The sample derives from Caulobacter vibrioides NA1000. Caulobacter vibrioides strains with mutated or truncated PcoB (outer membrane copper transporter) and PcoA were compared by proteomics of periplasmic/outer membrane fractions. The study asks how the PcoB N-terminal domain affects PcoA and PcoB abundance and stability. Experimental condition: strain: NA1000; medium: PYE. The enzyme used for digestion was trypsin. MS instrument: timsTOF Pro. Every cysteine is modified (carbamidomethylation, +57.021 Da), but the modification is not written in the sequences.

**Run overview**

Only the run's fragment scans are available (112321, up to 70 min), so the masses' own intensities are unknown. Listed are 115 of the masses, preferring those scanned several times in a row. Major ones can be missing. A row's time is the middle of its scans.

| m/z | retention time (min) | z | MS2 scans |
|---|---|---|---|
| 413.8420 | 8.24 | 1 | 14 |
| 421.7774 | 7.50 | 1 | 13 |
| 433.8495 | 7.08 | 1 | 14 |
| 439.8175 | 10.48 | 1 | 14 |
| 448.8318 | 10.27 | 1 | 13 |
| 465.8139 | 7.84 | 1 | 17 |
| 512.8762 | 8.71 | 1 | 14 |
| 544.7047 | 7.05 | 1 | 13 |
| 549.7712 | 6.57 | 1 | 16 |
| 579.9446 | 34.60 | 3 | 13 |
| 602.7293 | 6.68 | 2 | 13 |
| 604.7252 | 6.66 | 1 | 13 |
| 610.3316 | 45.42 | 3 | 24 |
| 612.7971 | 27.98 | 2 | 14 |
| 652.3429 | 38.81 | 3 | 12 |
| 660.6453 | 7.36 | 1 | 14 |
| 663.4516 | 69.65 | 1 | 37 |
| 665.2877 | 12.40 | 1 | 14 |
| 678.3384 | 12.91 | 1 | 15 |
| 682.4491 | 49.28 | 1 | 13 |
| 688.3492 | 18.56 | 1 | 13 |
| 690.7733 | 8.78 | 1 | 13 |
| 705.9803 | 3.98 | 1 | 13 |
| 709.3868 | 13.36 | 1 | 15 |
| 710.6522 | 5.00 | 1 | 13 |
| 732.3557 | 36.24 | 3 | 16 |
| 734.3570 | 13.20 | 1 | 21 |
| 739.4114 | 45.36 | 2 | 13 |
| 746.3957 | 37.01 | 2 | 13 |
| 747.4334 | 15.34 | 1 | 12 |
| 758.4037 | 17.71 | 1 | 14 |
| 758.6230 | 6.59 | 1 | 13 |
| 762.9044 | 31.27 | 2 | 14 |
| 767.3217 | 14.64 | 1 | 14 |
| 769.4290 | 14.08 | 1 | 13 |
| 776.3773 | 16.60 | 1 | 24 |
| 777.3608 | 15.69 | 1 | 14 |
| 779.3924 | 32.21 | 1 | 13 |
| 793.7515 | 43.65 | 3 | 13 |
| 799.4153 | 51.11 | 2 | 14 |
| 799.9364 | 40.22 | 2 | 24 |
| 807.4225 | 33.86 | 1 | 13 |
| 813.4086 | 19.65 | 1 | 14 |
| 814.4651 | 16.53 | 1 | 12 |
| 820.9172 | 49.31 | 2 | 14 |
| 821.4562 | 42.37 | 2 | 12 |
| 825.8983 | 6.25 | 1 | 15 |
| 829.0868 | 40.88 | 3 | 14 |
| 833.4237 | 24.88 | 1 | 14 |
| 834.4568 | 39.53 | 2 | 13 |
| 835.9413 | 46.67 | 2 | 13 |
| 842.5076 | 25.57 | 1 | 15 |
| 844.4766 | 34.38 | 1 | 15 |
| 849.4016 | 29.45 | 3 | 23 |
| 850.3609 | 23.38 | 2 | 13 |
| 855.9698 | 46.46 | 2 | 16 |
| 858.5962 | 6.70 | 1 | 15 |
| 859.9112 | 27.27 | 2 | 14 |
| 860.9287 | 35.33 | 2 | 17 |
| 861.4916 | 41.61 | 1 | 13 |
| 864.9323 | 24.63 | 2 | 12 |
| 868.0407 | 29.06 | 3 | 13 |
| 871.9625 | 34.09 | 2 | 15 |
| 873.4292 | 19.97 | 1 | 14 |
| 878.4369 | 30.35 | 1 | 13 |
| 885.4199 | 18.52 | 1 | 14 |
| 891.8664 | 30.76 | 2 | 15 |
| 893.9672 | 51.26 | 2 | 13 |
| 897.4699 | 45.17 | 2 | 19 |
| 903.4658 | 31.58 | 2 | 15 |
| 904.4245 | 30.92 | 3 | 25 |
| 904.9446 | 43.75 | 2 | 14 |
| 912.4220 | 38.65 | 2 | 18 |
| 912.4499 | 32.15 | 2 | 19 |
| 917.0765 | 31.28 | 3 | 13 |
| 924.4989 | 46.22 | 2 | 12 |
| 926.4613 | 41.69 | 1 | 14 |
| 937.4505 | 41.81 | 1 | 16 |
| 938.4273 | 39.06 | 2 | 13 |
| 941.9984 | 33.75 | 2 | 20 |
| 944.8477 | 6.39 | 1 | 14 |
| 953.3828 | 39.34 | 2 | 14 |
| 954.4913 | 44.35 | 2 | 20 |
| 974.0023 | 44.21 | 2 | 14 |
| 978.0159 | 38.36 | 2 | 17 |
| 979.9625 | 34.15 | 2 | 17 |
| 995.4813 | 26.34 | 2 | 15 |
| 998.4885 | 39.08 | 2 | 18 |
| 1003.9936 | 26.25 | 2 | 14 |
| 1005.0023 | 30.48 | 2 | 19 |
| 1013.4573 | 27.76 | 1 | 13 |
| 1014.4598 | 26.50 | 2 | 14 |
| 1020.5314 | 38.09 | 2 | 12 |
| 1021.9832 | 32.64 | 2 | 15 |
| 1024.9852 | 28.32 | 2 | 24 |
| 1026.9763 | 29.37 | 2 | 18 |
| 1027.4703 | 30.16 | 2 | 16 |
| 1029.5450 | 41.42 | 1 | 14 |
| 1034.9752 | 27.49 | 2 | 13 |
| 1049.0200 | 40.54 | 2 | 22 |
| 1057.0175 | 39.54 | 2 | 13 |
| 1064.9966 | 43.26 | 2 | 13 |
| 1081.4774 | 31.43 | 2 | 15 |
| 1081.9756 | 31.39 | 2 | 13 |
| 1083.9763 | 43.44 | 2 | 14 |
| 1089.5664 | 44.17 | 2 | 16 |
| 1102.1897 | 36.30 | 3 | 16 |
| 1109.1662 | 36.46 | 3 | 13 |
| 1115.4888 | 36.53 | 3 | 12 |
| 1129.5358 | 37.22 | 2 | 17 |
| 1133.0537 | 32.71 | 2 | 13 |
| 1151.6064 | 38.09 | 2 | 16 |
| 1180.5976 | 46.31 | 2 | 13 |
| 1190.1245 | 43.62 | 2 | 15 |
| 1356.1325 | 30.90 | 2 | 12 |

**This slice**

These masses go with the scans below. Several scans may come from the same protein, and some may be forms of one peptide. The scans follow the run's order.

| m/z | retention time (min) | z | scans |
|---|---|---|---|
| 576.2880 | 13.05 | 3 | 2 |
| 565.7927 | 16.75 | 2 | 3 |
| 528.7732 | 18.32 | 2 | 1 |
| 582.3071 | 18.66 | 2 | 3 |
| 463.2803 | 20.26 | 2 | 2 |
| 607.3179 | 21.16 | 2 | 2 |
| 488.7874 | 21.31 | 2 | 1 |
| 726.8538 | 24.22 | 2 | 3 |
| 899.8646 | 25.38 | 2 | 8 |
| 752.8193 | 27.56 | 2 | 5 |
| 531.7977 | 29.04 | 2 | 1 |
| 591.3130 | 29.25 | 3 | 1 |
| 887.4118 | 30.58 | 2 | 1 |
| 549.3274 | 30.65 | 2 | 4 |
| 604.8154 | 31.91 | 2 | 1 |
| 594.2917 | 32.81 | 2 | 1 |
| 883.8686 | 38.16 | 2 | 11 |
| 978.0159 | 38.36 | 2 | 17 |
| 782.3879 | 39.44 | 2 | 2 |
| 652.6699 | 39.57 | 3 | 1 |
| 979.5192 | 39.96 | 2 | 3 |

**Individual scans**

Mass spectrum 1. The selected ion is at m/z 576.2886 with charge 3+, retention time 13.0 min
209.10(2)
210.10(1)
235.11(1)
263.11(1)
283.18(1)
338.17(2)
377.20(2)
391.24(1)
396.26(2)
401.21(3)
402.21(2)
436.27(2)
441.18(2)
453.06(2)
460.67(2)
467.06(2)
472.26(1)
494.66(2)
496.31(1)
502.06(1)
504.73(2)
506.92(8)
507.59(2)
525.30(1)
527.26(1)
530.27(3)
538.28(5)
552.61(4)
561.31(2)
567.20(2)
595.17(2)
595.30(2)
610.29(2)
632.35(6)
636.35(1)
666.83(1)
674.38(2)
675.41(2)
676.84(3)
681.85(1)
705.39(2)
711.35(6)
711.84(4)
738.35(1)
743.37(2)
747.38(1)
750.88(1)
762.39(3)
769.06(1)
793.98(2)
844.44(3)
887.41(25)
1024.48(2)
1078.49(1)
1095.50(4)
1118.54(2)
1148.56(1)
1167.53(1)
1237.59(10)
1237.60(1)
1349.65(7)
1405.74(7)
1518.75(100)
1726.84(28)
Rank 1: AHPAIAAAHPDHHPER
Conf.: near certain, 99%
From: Maleylpyruvate isomerase (CCNA_03683, A0A0H3CFM6)
Peak identities: 209.10 = b2; 338.17 = y5(2+); 401.21 = y3; 472.26 = b5-H2O; 538.28 = y4; 552.61 = y15(3+); 561.31 = b6; 595.30 = b12(2+); 610.29 = y11-H2O(2+); 632.35 = b7; 666.83 = y12-H2O(2+); 711.35 = y13(2+); 750.88 = y14-H2O(2+); 887.41 = y7; 1024.48 = y8; 1078.49 = y9-NH3; 1095.50 = y9; 1237.59 = y11; 1518.75 = y14; 1726.84 = prec

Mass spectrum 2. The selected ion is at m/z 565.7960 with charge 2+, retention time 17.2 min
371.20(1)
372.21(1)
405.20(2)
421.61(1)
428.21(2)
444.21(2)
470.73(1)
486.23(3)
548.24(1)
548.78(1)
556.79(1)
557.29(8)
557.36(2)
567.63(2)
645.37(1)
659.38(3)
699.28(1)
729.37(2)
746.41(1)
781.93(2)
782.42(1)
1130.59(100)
Rank 1: RVDDALNATR
Conf.: likely, 65%
From: Chaperonin GroEL (groEL, B8H163), if the peptide is right
Peak identities: 371.20 = b3; 428.21 = b8(2+); 444.21 = y4-NH3; 486.23 = b4; 556.79 = prec-H2O(2+); 557.29 = prec-NH3(2+); 645.37 = y6; 1130.59 = prec

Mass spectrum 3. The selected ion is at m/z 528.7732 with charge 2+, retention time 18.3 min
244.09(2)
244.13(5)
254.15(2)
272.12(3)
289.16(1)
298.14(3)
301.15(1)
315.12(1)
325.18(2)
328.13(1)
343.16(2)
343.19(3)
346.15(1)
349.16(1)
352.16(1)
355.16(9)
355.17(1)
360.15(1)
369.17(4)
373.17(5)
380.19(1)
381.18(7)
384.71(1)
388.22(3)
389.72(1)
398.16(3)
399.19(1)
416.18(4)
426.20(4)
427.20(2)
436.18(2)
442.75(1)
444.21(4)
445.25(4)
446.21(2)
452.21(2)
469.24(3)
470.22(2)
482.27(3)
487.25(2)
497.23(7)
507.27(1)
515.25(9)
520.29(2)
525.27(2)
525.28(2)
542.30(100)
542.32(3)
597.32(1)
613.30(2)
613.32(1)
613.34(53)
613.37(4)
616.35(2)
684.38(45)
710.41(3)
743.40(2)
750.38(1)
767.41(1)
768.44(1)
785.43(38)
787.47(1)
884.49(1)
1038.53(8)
Rank 1: GDVTAAPGVGGR
Conf.: near certain, 99%
From: Methionine import ATP-binding protein MetN (metN, Q9A502)
Peak identities: 244.13 = a3; 254.15 = internal PGV; 272.12 = b3; 289.16 = y3; 343.19 = internal VTAA; 355.16 = b4-H2O; 373.17 = b4; 384.71 = y9-NH3(2+); 388.22 = y4; 426.20 = b5-H2O; 442.75 = y10(2+); 444.21 = b5; 445.25 = y5; 487.25 = a6; 497.23 = b6-H2O; 515.25 = b6; 525.28 = y6-NH3; 542.30 = y6; 613.34 = y7; 684.38 = y8; 750.38 = b9-H2O; 767.41 = y9-H2O; 785.43 = y9; 884.49 = y10

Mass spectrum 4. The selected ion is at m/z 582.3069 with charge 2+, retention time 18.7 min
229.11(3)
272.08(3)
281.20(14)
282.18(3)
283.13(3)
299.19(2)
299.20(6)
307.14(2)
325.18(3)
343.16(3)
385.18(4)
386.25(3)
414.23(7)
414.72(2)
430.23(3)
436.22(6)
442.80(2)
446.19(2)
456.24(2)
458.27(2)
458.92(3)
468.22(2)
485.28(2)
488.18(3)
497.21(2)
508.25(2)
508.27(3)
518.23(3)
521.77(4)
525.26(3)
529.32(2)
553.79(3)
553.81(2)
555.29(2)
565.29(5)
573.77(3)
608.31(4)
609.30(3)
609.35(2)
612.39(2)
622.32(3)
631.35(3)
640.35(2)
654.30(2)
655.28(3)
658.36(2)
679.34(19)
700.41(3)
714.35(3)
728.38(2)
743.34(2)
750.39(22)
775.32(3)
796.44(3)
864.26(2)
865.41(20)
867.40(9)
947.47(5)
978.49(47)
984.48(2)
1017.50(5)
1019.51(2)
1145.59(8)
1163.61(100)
Rank 1: GKLDAATASMAK
Conf.: near certain, 99%
From: Acyl-[acyl-carrier-protein] dehydrogenase MbtN (CCNA_00077, A0A0H3C2N9)
Peak identities: 281.20 = b3-H2O; 282.18 = b3-NH3; 299.20 = b3; 414.23 = b4; 436.22 = y4; 485.28 = b5; 553.81 = y11(2+); 608.31 = y6; 679.34 = y7; 728.38 = b8; 750.39 = y8; 865.41 = y9; 978.49 = y10; 1017.50 = b11; 1163.61 = prec

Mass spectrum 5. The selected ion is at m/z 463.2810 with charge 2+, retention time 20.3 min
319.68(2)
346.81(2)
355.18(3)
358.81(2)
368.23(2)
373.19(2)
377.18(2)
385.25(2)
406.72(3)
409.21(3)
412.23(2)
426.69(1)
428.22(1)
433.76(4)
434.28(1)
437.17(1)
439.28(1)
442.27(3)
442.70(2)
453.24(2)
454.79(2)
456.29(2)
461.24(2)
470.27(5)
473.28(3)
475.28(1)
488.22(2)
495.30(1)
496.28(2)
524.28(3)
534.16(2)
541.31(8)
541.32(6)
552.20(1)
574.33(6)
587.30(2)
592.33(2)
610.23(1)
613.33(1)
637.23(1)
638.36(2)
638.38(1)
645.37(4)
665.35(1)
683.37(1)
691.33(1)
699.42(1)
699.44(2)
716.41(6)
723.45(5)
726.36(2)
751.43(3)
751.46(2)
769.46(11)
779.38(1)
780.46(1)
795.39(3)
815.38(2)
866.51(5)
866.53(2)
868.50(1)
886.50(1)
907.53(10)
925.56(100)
Rank 1: RALQ[+0.9840]APIR
Conf.: very likely, 90%
From: Chaperonin GroEL (groEL, B8H163)
Peak identities: 319.68 = b6(2+); 368.23 = y3-NH3; 385.25 = y3; 453.24 = b4-NH3; 456.29 = y4; 470.27 = b4; 524.28 = b5-NH3; 541.31 = b5; 638.36 = b6; 769.46 = y7; 925.56 = prec

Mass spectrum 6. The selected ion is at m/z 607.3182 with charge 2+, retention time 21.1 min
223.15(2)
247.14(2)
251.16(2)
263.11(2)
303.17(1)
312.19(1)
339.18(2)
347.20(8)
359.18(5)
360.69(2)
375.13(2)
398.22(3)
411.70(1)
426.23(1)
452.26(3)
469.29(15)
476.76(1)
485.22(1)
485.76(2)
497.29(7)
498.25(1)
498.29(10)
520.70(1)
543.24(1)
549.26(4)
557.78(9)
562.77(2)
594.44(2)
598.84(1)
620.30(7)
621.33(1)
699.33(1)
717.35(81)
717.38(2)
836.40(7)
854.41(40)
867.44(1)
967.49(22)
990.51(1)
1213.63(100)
Rank 1: VFLHPASDTAR
Conf.: near certain, 99%
From: Methionine import ATP-binding protein MetN (metN, Q9A502)
Peak identities: 247.14 = b2; 347.20 = y3; 359.18 = y7(2+); 398.22 = internal FLH; 469.29 = a4; 497.29 = b4; 543.24 = internal PASDTA; 549.26 = y5; 557.78 = y10(2+); 620.30 = y6; 717.35 = y7; 836.40 = y8-H2O; 854.41 = y8; 867.44 = b8; 967.49 = y9; 1213.63 = prec

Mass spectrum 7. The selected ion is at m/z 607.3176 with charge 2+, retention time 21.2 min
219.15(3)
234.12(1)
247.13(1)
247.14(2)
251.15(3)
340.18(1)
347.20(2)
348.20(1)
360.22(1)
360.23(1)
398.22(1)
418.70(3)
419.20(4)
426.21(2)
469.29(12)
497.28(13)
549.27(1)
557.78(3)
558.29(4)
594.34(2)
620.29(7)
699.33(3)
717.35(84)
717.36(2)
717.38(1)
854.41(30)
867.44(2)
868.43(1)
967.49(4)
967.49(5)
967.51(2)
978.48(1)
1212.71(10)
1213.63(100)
The same precursor as scan 6 and at about the same time. Recurring here: that scan's b8, y3, y5, y6, y7, y8, y9 and y10(2+).
Rank 1: VFLHPASDTAR
Conf.: near certain, 99%
From: Methionine import ATP-binding protein MetN (metN, Q9A502)
Peak identities: 219.15 = a2; 247.14 = b2; 251.15 = internal LH; 347.20 = y3; 348.20 = internal LHP; 360.23 = b3; 398.22 = internal FLH; 418.70 = y8-H2O(2+); 419.20 = y8-NH3(2+); 469.29 = a4; 497.28 = b4; 549.27 = y5; 557.78 = y10(2+); 558.29 = y10(2+) M+1; 594.34 = b5; 620.29 = y6; 699.33 = y7-H2O; 717.35 = y7; 854.41 = y8; 867.44 = b8; 967.49 = y9; 1213.63 = prec

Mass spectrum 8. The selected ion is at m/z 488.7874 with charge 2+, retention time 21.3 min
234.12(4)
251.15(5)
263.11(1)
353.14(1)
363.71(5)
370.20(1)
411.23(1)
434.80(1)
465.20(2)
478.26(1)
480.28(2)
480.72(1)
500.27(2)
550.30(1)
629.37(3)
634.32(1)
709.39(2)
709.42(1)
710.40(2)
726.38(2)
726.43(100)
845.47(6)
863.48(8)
Rank 1: IHPLNNLR
Conf.: likely, 75%
From: Maleylpyruvate isomerase (CCNA_03683, A0A0H3CFM6), if the peptide is right
Peak identities: 251.15 = b2; 363.71 = y6(2+); 629.37 = y5; 709.39 = y6-NH3; 726.43 = y6; 863.48 = y7

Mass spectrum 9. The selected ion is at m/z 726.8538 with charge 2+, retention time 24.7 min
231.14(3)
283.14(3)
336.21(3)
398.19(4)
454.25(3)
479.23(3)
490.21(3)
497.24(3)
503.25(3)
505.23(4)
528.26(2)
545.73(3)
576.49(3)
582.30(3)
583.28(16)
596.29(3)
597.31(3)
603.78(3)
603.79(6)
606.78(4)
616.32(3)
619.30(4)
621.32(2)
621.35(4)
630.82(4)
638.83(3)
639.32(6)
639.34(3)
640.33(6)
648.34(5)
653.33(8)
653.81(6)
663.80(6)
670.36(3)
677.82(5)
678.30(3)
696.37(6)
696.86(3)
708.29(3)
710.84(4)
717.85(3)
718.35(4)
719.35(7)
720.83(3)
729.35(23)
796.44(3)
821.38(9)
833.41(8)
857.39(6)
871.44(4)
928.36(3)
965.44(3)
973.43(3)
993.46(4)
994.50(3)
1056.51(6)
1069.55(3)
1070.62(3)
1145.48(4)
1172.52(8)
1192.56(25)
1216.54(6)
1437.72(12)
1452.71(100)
Rank 1: VFVNHCIGQHLE
Conf.: near certain, 99%
From: Acyl-[acyl-carrier-protein] dehydrogenase MbtN (CCNA_00077, A0A0H3C2N9)
Peak identities: 497.24 = y8(2+); 528.26 = b9(2+); 545.73 = y9-NH3(2+); 583.28 = y5; 597.31 = b5; 603.79 = y10(2+); 653.33 = b11(2+); 696.37 = y6; 717.85 = prec-H2O(2+); 718.35 = prec-NH3(2+); 993.46 = y8; 1192.56 = b10; 1452.71 = prec

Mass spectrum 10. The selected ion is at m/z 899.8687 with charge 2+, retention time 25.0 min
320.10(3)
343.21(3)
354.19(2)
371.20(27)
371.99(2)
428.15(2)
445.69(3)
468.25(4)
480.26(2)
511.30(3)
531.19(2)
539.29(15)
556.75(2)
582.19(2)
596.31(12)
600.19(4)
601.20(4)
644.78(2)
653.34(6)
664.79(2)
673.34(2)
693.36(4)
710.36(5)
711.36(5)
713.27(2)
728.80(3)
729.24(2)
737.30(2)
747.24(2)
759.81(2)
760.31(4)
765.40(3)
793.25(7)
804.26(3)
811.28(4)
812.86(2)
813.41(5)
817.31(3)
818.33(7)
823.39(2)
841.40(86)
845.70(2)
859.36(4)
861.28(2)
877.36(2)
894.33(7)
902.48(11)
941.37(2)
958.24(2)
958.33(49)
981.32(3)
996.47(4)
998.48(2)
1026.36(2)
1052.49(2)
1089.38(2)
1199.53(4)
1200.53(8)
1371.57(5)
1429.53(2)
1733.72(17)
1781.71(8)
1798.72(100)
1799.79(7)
Rank 1: KGGGAPAGGGMPGGM[+15.9949]GDM[+15.9949]DF
Conf.: very likely, 90%
From: Chaperonin GroEL (groEL, B8H163)
Peak identities: 343.21 = a5; 371.20 = b5; 428.15 = y3; 468.25 = b6; 511.30 = a7; 539.29 = b7; 582.19 = y5-H2O; 596.31 = b8; 600.19 = y5; 653.34 = b9; 710.36 = b10; 747.24 = y6; 759.81 = b18(2+); 760.31 = b18(2+) M+1; 804.26 = y7; 817.31 = b19(2+); 823.39 = b11-H2O; 841.40 = b11; 861.28 = y8; 894.33 = y9-CH4SO; 958.33 = y9; 1052.49 = b14; 1089.38 = y10; 1199.53 = b15; 1371.57 = b17; 1798.72 = prec

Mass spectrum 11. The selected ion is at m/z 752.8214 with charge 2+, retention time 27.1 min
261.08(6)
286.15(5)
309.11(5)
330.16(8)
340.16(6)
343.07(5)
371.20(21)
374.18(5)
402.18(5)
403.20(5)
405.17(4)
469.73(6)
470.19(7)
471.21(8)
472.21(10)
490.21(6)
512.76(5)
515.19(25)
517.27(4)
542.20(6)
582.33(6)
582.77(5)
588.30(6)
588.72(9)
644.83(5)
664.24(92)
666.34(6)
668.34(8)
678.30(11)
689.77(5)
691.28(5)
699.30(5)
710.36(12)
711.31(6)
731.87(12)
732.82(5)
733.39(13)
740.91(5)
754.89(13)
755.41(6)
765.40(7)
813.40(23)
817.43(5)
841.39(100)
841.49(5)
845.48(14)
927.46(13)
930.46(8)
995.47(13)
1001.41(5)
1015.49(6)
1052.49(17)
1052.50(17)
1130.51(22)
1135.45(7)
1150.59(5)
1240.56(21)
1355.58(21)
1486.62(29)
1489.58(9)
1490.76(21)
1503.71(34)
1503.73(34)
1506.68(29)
Compared with scan 10, this peptide measures about 294.09 Da lighter. Shared peaks include that scan's b5, b10, b11 and b14. Shifted by that mass: that scan's y9 to 664.24 (y7 here).
Rank 1: KGGGAPAGGGMPGGMGDM
Conf.: very likely, 90%
From: Chaperonin GroEL (groEL, B8H163)
Peak identities: 340.16 = internal PAGGG; 371.20 = b5; 469.73 = b12(2+); 515.19 = internal PGGMGD; 664.24 = y7; 678.30 = b17(2+); 710.36 = b10; 813.40 = a11; 841.39 = b11; 995.47 = b13; 1052.49 = b14; 1240.56 = b16; 1355.58 = b17

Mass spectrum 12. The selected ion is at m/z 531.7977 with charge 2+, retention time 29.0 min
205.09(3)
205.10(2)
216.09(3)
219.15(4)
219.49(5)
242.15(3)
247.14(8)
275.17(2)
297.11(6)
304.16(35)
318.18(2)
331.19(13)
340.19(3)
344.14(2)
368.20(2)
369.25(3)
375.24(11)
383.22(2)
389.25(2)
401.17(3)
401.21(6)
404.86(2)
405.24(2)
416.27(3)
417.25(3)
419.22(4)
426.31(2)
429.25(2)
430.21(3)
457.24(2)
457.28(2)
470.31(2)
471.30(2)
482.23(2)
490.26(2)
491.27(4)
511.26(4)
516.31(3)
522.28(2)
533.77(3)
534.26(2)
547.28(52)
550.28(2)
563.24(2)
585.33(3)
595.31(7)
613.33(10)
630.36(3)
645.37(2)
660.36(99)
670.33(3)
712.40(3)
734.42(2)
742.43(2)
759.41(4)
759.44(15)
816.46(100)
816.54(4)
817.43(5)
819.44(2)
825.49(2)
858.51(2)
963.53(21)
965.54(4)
Rank 1: VFGVIGASGAGK
Conf.: near certain, 99%
From: Methionine import ATP-binding protein MetN (metN, Q9A502)
Peak identities: 205.10 = internal FG; 219.15 = a2; 247.14 = b2; 275.17 = y3; 304.16 = b3; 401.21 = y5-H2O; 417.25 = internal FGVI; 419.22 = y5; 490.26 = y6; 516.31 = b5; 547.28 = y7; 660.36 = y8; 759.44 = y9; 816.46 = y10; 963.53 = y11

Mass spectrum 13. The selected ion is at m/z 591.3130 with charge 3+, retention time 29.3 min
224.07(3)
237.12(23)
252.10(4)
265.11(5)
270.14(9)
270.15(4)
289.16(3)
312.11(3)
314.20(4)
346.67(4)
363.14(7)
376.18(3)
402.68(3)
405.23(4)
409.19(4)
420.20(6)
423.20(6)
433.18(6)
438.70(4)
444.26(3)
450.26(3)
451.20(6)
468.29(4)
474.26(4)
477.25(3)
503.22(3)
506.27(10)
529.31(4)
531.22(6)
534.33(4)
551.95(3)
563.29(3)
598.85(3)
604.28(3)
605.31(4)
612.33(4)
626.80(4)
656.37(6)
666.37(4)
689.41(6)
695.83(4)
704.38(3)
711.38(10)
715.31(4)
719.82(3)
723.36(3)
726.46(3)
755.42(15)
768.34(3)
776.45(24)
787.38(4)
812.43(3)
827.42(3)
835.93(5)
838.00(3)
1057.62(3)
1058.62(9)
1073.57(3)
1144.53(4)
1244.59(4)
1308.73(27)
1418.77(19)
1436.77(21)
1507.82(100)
Rank 1: TYAQGGHPALSGVSLSVK
Conf.: very likely, 90%
From: Methionine import ATP-binding protein MetN (metN, Q9A502)
Peak identities: 237.12 = a2; 503.22 = b5-H2O; 529.31 = y11(2+); 689.41 = y7; 715.31 = b7; 776.45 = y8; 827.42 = y17-NH3(2+); 835.93 = y17(2+); 1057.62 = y11; 1308.73 = y14; 1418.77 = y15-H2O; 1436.77 = y15; 1507.82 = y16

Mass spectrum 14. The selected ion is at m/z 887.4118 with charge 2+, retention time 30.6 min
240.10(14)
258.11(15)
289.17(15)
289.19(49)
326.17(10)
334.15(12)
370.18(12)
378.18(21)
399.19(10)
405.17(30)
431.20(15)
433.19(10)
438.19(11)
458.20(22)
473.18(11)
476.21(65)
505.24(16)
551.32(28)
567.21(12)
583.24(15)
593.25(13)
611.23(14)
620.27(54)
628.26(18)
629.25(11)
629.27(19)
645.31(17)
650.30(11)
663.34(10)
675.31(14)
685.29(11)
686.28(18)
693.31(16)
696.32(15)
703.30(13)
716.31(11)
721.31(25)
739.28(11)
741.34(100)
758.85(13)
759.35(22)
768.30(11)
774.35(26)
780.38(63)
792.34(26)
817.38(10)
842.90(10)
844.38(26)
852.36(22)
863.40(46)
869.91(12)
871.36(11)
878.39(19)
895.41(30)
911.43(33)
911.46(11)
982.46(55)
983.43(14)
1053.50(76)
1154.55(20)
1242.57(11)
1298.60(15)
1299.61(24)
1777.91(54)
Rank 1: AADFAGSTAAMNDYVAAK
Conf.: near certain, 99%
From: Quinolinate synthase (nadA, B8H2F3)
Peak identities: 240.10 = b3-H2O; 258.11 = b3; 289.19 = y3; 405.17 = b4; 458.20 = b5-H2O; 476.21 = b5; 551.32 = y5; 620.27 = b7; 703.30 = b8-H2O; 721.31 = b8; 758.85 = y15(2+); 759.35 = y15(2+) M+1; 774.35 = b9-H2O; 780.38 = y7; 792.34 = b9; 863.40 = b10; 878.39 = prec-H2O(2+); 911.43 = y8; 982.46 = y9; 1053.50 = y10; 1154.55 = y11; 1298.60 = y13

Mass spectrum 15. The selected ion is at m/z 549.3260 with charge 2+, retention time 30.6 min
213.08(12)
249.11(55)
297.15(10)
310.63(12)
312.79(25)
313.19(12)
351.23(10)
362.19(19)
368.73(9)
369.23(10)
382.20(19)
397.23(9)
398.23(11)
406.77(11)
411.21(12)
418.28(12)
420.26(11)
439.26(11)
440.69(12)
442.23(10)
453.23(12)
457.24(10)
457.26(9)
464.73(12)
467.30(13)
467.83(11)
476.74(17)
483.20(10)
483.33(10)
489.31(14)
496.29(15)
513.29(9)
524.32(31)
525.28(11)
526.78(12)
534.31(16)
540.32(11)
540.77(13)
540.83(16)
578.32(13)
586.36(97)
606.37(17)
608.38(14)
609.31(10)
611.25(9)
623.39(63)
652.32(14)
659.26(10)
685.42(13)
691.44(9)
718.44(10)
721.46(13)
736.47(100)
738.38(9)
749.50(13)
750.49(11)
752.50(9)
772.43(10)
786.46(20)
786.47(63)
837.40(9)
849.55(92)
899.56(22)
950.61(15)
Rank 1: KPAQVVLITE
Conf.: very likely, 90%
From: Quinolinate synthase (nadA, B8H2F3)
Peak identities: 249.11 = y2; 297.15 = internal PAQ; 362.19 = y3; 368.73 = b7(2+); 457.26 = y4-H2O; 524.32 = b5; 540.32 = prec-H2O(2+); 608.38 = internal PAQVVL; 623.39 = b6; 736.47 = b7; 849.55 = b8; 950.61 = b9

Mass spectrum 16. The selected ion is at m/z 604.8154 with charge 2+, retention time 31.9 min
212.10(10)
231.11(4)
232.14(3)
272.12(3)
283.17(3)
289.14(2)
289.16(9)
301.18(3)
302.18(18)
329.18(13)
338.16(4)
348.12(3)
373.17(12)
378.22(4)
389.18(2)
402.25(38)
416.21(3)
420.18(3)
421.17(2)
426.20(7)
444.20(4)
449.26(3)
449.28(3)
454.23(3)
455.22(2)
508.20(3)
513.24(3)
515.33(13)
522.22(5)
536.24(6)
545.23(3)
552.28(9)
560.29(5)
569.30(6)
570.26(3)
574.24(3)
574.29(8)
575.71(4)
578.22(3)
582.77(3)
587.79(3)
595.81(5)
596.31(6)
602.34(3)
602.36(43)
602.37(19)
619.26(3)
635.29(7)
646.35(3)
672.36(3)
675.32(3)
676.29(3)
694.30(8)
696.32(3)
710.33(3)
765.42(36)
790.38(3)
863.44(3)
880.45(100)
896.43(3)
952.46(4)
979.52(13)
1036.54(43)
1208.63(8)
Rank 1: ATGVDYSILGGR
Conf.: near certain, 99%
From: Methionine import ATP-binding protein MetN (metN, Q9A502)
Peak identities: 212.10 = b3-H2O; 232.14 = y2; 272.12 = internal GVD; 289.16 = y3; 373.17 = internal TGVD; 402.25 = y4; 426.20 = b5-H2O; 515.33 = y5; 560.29 = y11-H2O(2+); 569.30 = y11(2+); 595.81 = prec-H2O(2+); 596.31 = prec-H2O(2+) M+1; 602.36 = y6; 676.29 = b7-H2O; 694.30 = b7; 765.42 = y7; 880.45 = y8; 979.52 = y9; 1036.54 = y10; 1208.63 = prec

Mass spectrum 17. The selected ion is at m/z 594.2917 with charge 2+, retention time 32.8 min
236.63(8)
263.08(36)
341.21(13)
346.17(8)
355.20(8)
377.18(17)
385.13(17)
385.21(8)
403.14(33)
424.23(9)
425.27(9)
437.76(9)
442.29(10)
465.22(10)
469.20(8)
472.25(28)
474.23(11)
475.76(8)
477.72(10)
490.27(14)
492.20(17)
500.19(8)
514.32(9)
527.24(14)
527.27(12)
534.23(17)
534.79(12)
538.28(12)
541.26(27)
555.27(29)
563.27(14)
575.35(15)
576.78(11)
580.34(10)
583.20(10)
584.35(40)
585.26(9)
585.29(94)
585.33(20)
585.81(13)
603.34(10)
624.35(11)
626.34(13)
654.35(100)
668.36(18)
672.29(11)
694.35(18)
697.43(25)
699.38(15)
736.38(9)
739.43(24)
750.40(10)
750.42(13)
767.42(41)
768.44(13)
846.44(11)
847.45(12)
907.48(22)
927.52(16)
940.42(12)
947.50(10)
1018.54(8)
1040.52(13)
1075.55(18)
Rank 1: VPTENLLGTDE
Conf.: near certain, 98%
From: Acyl-[acyl-carrier-protein] dehydrogenase MbtN (CCNA_00077, A0A0H3C2N9)
Peak identities: 263.08 = y2; 403.14 = y4-H2O; 534.23 = y5; 541.26 = b5; 555.27 = internal PTENL; 585.29 = prec-H2O(2+); 654.35 = b6; 668.36 = internal PTENLL; 739.43 = a7; 750.40 = b7-NH3; 767.42 = b7; 907.48 = b9-H2O; 1040.52 = b10

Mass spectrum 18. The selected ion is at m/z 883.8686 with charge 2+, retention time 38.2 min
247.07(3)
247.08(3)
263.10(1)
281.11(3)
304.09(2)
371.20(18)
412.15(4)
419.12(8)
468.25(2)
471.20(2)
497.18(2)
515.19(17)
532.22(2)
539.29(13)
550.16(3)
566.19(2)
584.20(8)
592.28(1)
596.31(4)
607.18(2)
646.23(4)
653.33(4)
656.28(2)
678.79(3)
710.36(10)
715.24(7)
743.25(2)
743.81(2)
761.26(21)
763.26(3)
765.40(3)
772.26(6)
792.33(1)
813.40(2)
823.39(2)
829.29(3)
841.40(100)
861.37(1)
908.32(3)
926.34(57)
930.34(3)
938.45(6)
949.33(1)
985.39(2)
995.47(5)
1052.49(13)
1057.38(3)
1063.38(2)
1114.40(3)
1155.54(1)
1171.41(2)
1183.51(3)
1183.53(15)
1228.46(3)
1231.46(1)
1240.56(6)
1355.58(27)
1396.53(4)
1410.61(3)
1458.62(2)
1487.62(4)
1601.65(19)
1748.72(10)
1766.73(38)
Relative to scan 10, this peptide measures about 32.00 Da lighter. The peaks in common include scan 10's b5, b6, b7, b8, b9, b10, b11 and b14. Moved by the same mass, divided by the ion's charge: scan 10's b18(2+) to 743.81, y6 to 715.24, y7 to 772.26, y8 to 829.29, y9 to 926.34.
Rank 1: KGGGAPAGGGMPGGMGDMDF
Conf.: near certain, 99%
From: Chaperonin GroEL (groEL, B8H163)
Peak identities: 263.10 = y2-H2O; 304.09 = internal MGD; 371.20 = b5; 412.15 = y3; 419.12 = internal GDMD; 468.25 = b6; 471.20 = internal PAGGGM; 515.19 = internal PGGMGD; 539.29 = b7; 566.19 = y5-H2O; 584.20 = y5; 596.31 = b8; 653.33 = b9; 710.36 = b10; 715.24 = y6; 743.81 = b18(2+); 772.26 = y7; 792.33 = b19-H2O(2+); 813.40 = a11; 823.39 = b11-H2O; 829.29 = y8; 841.40 = b11; 908.32 = y9-H2O; 926.34 = y9; 938.45 = b12; 995.47 = b13; 1052.49 = b14; 1057.38 = y10; 1114.40 = y11; 1155.54 = a15; 1171.41 = y12; 1183.53 = b15; 1240.56 = b16; 1355.58 = b17; 1396.53 = y15; 1601.65 = b19; 1766.73 = prec

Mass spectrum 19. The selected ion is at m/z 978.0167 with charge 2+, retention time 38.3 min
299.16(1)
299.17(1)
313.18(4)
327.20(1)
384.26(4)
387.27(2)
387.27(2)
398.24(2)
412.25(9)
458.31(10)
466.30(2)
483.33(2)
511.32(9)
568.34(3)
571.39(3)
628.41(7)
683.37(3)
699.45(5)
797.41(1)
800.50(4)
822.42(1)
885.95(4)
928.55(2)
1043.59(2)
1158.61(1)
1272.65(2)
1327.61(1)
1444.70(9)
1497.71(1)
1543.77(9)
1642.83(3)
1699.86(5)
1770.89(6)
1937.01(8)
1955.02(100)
Rank 1: ALAGVVGDNDDQTAGIAIVR
Conf.: near certain, 99%
From: Chaperonin GroEL (groEL, B8H163)
Peak identities: 313.18 = b4; 384.26 = a5; 387.27 = y3; 412.25 = b5; 458.31 = y4; 483.33 = a6; 511.32 = b6; 568.34 = b7; 571.39 = y5; 628.41 = y6; 683.37 = b8; 699.45 = y7; 797.41 = b9; 800.50 = y8; 885.95 = y18(2+); 928.55 = y9; 1043.59 = y10; 1158.61 = y11; 1272.65 = y12; 1327.61 = b14; 1444.70 = y14; 1497.71 = b16; 1543.77 = y15; 1642.83 = y16; 1699.86 = y17; 1770.89 = y18; 1955.02 = prec

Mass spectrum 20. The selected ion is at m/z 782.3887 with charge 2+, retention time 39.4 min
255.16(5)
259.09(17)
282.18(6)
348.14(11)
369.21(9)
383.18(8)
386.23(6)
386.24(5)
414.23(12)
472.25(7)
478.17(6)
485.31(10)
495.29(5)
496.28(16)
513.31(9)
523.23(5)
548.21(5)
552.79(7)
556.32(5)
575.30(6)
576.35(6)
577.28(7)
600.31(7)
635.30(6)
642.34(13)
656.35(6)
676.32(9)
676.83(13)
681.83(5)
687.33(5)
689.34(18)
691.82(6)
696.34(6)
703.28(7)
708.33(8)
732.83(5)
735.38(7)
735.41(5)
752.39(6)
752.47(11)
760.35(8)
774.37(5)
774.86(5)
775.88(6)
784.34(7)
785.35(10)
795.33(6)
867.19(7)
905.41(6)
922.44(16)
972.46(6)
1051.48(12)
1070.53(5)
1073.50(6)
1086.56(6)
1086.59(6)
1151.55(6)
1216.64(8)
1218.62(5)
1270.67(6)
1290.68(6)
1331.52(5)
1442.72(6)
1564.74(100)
Rank 1: SVLNVEKPAFMAEE
Conf.: very likely, 90%
From: Acyl-[acyl-carrier-protein] dehydrogenase MbtN (CCNA_00077, A0A0H3C2N9)
Peak identities: 259.09 = y2-H2O; 282.18 = b3-H2O; 348.14 = y3; 414.23 = b4; 485.31 = a5; 495.29 = b5-H2O; 496.28 = b5-NH3; 513.31 = b5; 600.31 = b11-NH3(2+); 642.34 = b6; 689.34 = y12(2+); 905.41 = y8-NH3; 922.44 = y8; 1051.48 = y9; 1216.64 = b11

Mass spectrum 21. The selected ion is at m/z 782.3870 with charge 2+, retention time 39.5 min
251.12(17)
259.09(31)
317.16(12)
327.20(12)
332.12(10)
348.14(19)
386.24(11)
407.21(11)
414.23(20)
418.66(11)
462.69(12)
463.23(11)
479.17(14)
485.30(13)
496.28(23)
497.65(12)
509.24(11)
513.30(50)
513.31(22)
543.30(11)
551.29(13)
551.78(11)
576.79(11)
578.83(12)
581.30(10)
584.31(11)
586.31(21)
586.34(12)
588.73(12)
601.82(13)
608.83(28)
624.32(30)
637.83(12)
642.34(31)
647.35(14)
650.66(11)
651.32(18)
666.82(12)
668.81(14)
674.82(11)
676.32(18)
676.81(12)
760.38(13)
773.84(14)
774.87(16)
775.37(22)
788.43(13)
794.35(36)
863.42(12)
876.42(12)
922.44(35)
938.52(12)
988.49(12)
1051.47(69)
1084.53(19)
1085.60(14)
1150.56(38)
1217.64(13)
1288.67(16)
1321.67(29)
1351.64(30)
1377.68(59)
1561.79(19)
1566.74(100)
The same precursor as scan 20 and at about the same time. Shared peaks include scan 20's b4, b5, b6, y3, y8 and y9.
Rank 1: SVLNVEKPAFMAEE
Conf.: near certain, 99%
From: Acyl-[acyl-carrier-protein] dehydrogenase MbtN (CCNA_00077, A0A0H3C2N9)
Peak identities: 259.09 = y2-H2O; 327.20 = internal VLN; 348.14 = y3; 414.23 = b4; 479.17 = y4; 485.30 = a5; 496.28 = b5-NH3; 513.30 = b5; 543.30 = b10(2+); 608.83 = b11(2+); 642.34 = b6; 794.35 = y7; 922.44 = y8; 938.52 = b9; 1051.47 = y9; 1085.60 = b10; 1150.56 = y10; 1377.68 = y12

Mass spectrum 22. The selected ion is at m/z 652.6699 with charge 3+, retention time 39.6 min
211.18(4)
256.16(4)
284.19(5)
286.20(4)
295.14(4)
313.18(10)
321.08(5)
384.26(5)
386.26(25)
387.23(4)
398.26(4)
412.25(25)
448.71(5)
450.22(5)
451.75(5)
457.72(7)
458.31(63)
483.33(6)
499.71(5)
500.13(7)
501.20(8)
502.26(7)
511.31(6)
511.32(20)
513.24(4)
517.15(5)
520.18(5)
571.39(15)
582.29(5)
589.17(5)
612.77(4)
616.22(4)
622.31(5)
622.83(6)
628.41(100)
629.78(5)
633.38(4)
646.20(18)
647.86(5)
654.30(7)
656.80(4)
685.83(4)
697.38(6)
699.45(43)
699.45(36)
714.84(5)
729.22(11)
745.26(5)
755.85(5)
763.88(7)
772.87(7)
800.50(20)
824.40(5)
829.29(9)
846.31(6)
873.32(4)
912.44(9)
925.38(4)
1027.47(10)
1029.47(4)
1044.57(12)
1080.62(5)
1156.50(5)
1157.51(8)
Compared with scan 19, the neutral mass is about 0.97 Da heavier. Shared peaks include that scan's b4, b5, b6, y4, y5, y6, y7 and y8. Shifted by that mass: scan 19's y10 to 1044.57.
Rank 1: ALAGVVGDNDDQ[+0.9840]TAGIAIVR
Conf.: very likely, 95%
From: Chaperonin GroEL (groEL, B8H163)
Peak identities: 286.20 = y5(2+); 313.18 = b4; 384.26 = a5; 412.25 = b5; 458.31 = y4; 483.33 = a6; 511.32 = b6; 571.39 = y5; 628.41 = y6; 685.83 = y13-H2O(2+); 699.45 = y7; 714.84 = y14-NH3(2+); 763.88 = y15-H2O(2+); 772.87 = y15(2+); 800.50 = y8; 912.44 = b10; 1027.47 = b11; 1044.57 = y10; 1156.50 = b12

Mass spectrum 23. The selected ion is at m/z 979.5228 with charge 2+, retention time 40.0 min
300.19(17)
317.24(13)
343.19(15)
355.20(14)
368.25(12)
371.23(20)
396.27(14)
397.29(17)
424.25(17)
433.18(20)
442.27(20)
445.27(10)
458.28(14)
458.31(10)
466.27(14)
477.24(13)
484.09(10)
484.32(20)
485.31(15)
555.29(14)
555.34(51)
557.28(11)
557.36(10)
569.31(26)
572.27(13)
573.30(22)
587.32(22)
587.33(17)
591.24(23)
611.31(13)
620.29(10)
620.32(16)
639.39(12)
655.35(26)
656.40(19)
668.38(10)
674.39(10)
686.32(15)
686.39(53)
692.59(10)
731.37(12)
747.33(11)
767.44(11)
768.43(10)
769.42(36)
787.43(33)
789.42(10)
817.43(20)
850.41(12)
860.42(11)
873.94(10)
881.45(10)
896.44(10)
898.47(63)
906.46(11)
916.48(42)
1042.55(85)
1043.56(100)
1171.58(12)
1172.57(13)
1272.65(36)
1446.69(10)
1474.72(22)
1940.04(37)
Rank 1: LVSAIAMTEPGAGSDLQGIK
Conf.: very likely, 90%
From: Acyl-[acyl-carrier-protein] dehydrogenase MbtN (CCNA_00077, A0A0H3C2N9)
Peak identities: 300.19 = b3; 371.23 = b4; 445.27 = y4; 484.32 = b5; 555.34 = b6; 668.38 = b7-H2O; 686.39 = b7; 769.42 = b8-H2O; 787.43 = b8; 817.43 = y8; 898.47 = b9-H2O; 916.48 = b9; 1042.55 = y11; 1043.56 = y11 M+1; 1171.58 = y12; 1272.65 = y13; 1474.72 = y15

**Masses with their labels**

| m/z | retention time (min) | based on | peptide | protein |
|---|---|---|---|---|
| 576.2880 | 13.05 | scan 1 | AHPAIAAAHPDHHPER | Maleylpyruvate isomerase (A0A0H3CFM6) |
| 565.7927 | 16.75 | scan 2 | RVDDALNATR (uncertain) | groEL, if the peptide is right |
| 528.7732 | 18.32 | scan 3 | GDVTAAPGVGGR | metN |
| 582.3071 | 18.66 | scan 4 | GKLDAATASMAK | Acyl-[acyl-carrier-protein] dehydrogenase MbtN (A0A0H3C2N9) |
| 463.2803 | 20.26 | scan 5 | RALQ[+0.9840]APIR | groEL |
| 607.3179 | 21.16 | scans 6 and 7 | VFLHPASDTAR | metN |
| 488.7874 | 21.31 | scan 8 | IHPLNNLR (uncertain) | Maleylpyruvate isomerase (A0A0H3CFM6), if the peptide is right |
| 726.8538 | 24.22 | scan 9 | VFVNHCIGQHLE | Acyl-[acyl-carrier-protein] dehydrogenase MbtN (A0A0H3C2N9) |
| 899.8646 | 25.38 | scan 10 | KGGGAPAGGGMPGGM[+15.9949]GDM[+15.9949]DF | groEL |
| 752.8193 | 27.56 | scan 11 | KGGGAPAGGGMPGGMGDM | groEL |
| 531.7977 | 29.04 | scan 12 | VFGVIGASGAGK | metN |
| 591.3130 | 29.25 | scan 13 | TYAQGGHPALSGVSLSVK | metN |
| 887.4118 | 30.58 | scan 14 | AADFAGSTAAMNDYVAAK | nadA |
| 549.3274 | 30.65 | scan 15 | KPAQVVLITE | nadA |
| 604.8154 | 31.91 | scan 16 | ATGVDYSILGGR | metN |
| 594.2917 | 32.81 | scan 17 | VPTENLLGTDE | Acyl-[acyl-carrier-protein] dehydrogenase MbtN (A0A0H3C2N9) |
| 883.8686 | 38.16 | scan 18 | KGGGAPAGGGMPGGMGDMDF | groEL |
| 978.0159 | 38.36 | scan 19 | ALAGVVGDNDDQTAGIAIVR | groEL |
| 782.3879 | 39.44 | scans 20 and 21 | SVLNVEKPAFMAEE | Acyl-[acyl-carrier-protein] dehydrogenase MbtN (A0A0H3C2N9) |
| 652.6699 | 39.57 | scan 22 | ALAGVVGDNDDQ[+0.9840]TAGIAIVR | groEL |
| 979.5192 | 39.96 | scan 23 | LVSAIAMTEPGAGSDLQGIK | Acyl-[acyl-carrier-protein] dehydrogenase MbtN (A0A0H3C2N9) |

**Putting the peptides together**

- Scans 3, 6, 7, 12, 13 and 16: 5 peptides of Methionine import ATP-binding protein MetN (metN, Q9A502). These scans cover residues 10-27, 31-42, 226-236, 244-255 and 277-288 of its 332 residues.
- Scans 4, 9, 17, 20, 21 and 23: 5 peptides of Acyl-[acyl-carrier-protein] dehydrogenase MbtN (CCNA_00077, A0A0H3C2N9). These scans cover residues 2-15, 127-146, 232-242 and 311-334 of its 391 residues.
- Scans 5, 10, 11, 18, 19 and 22: 4 peptides of Chaperonin GroEL (groEL, B8H163). These scans cover residues 425-452 and 528-547 of its 547 residues. Scan 2 may belong here too.
- Scans 14 and 15: 2 peptides of Quinolinate synthase (nadA, B8H2F3). These scans cover residues 252-279 of its 367 residues.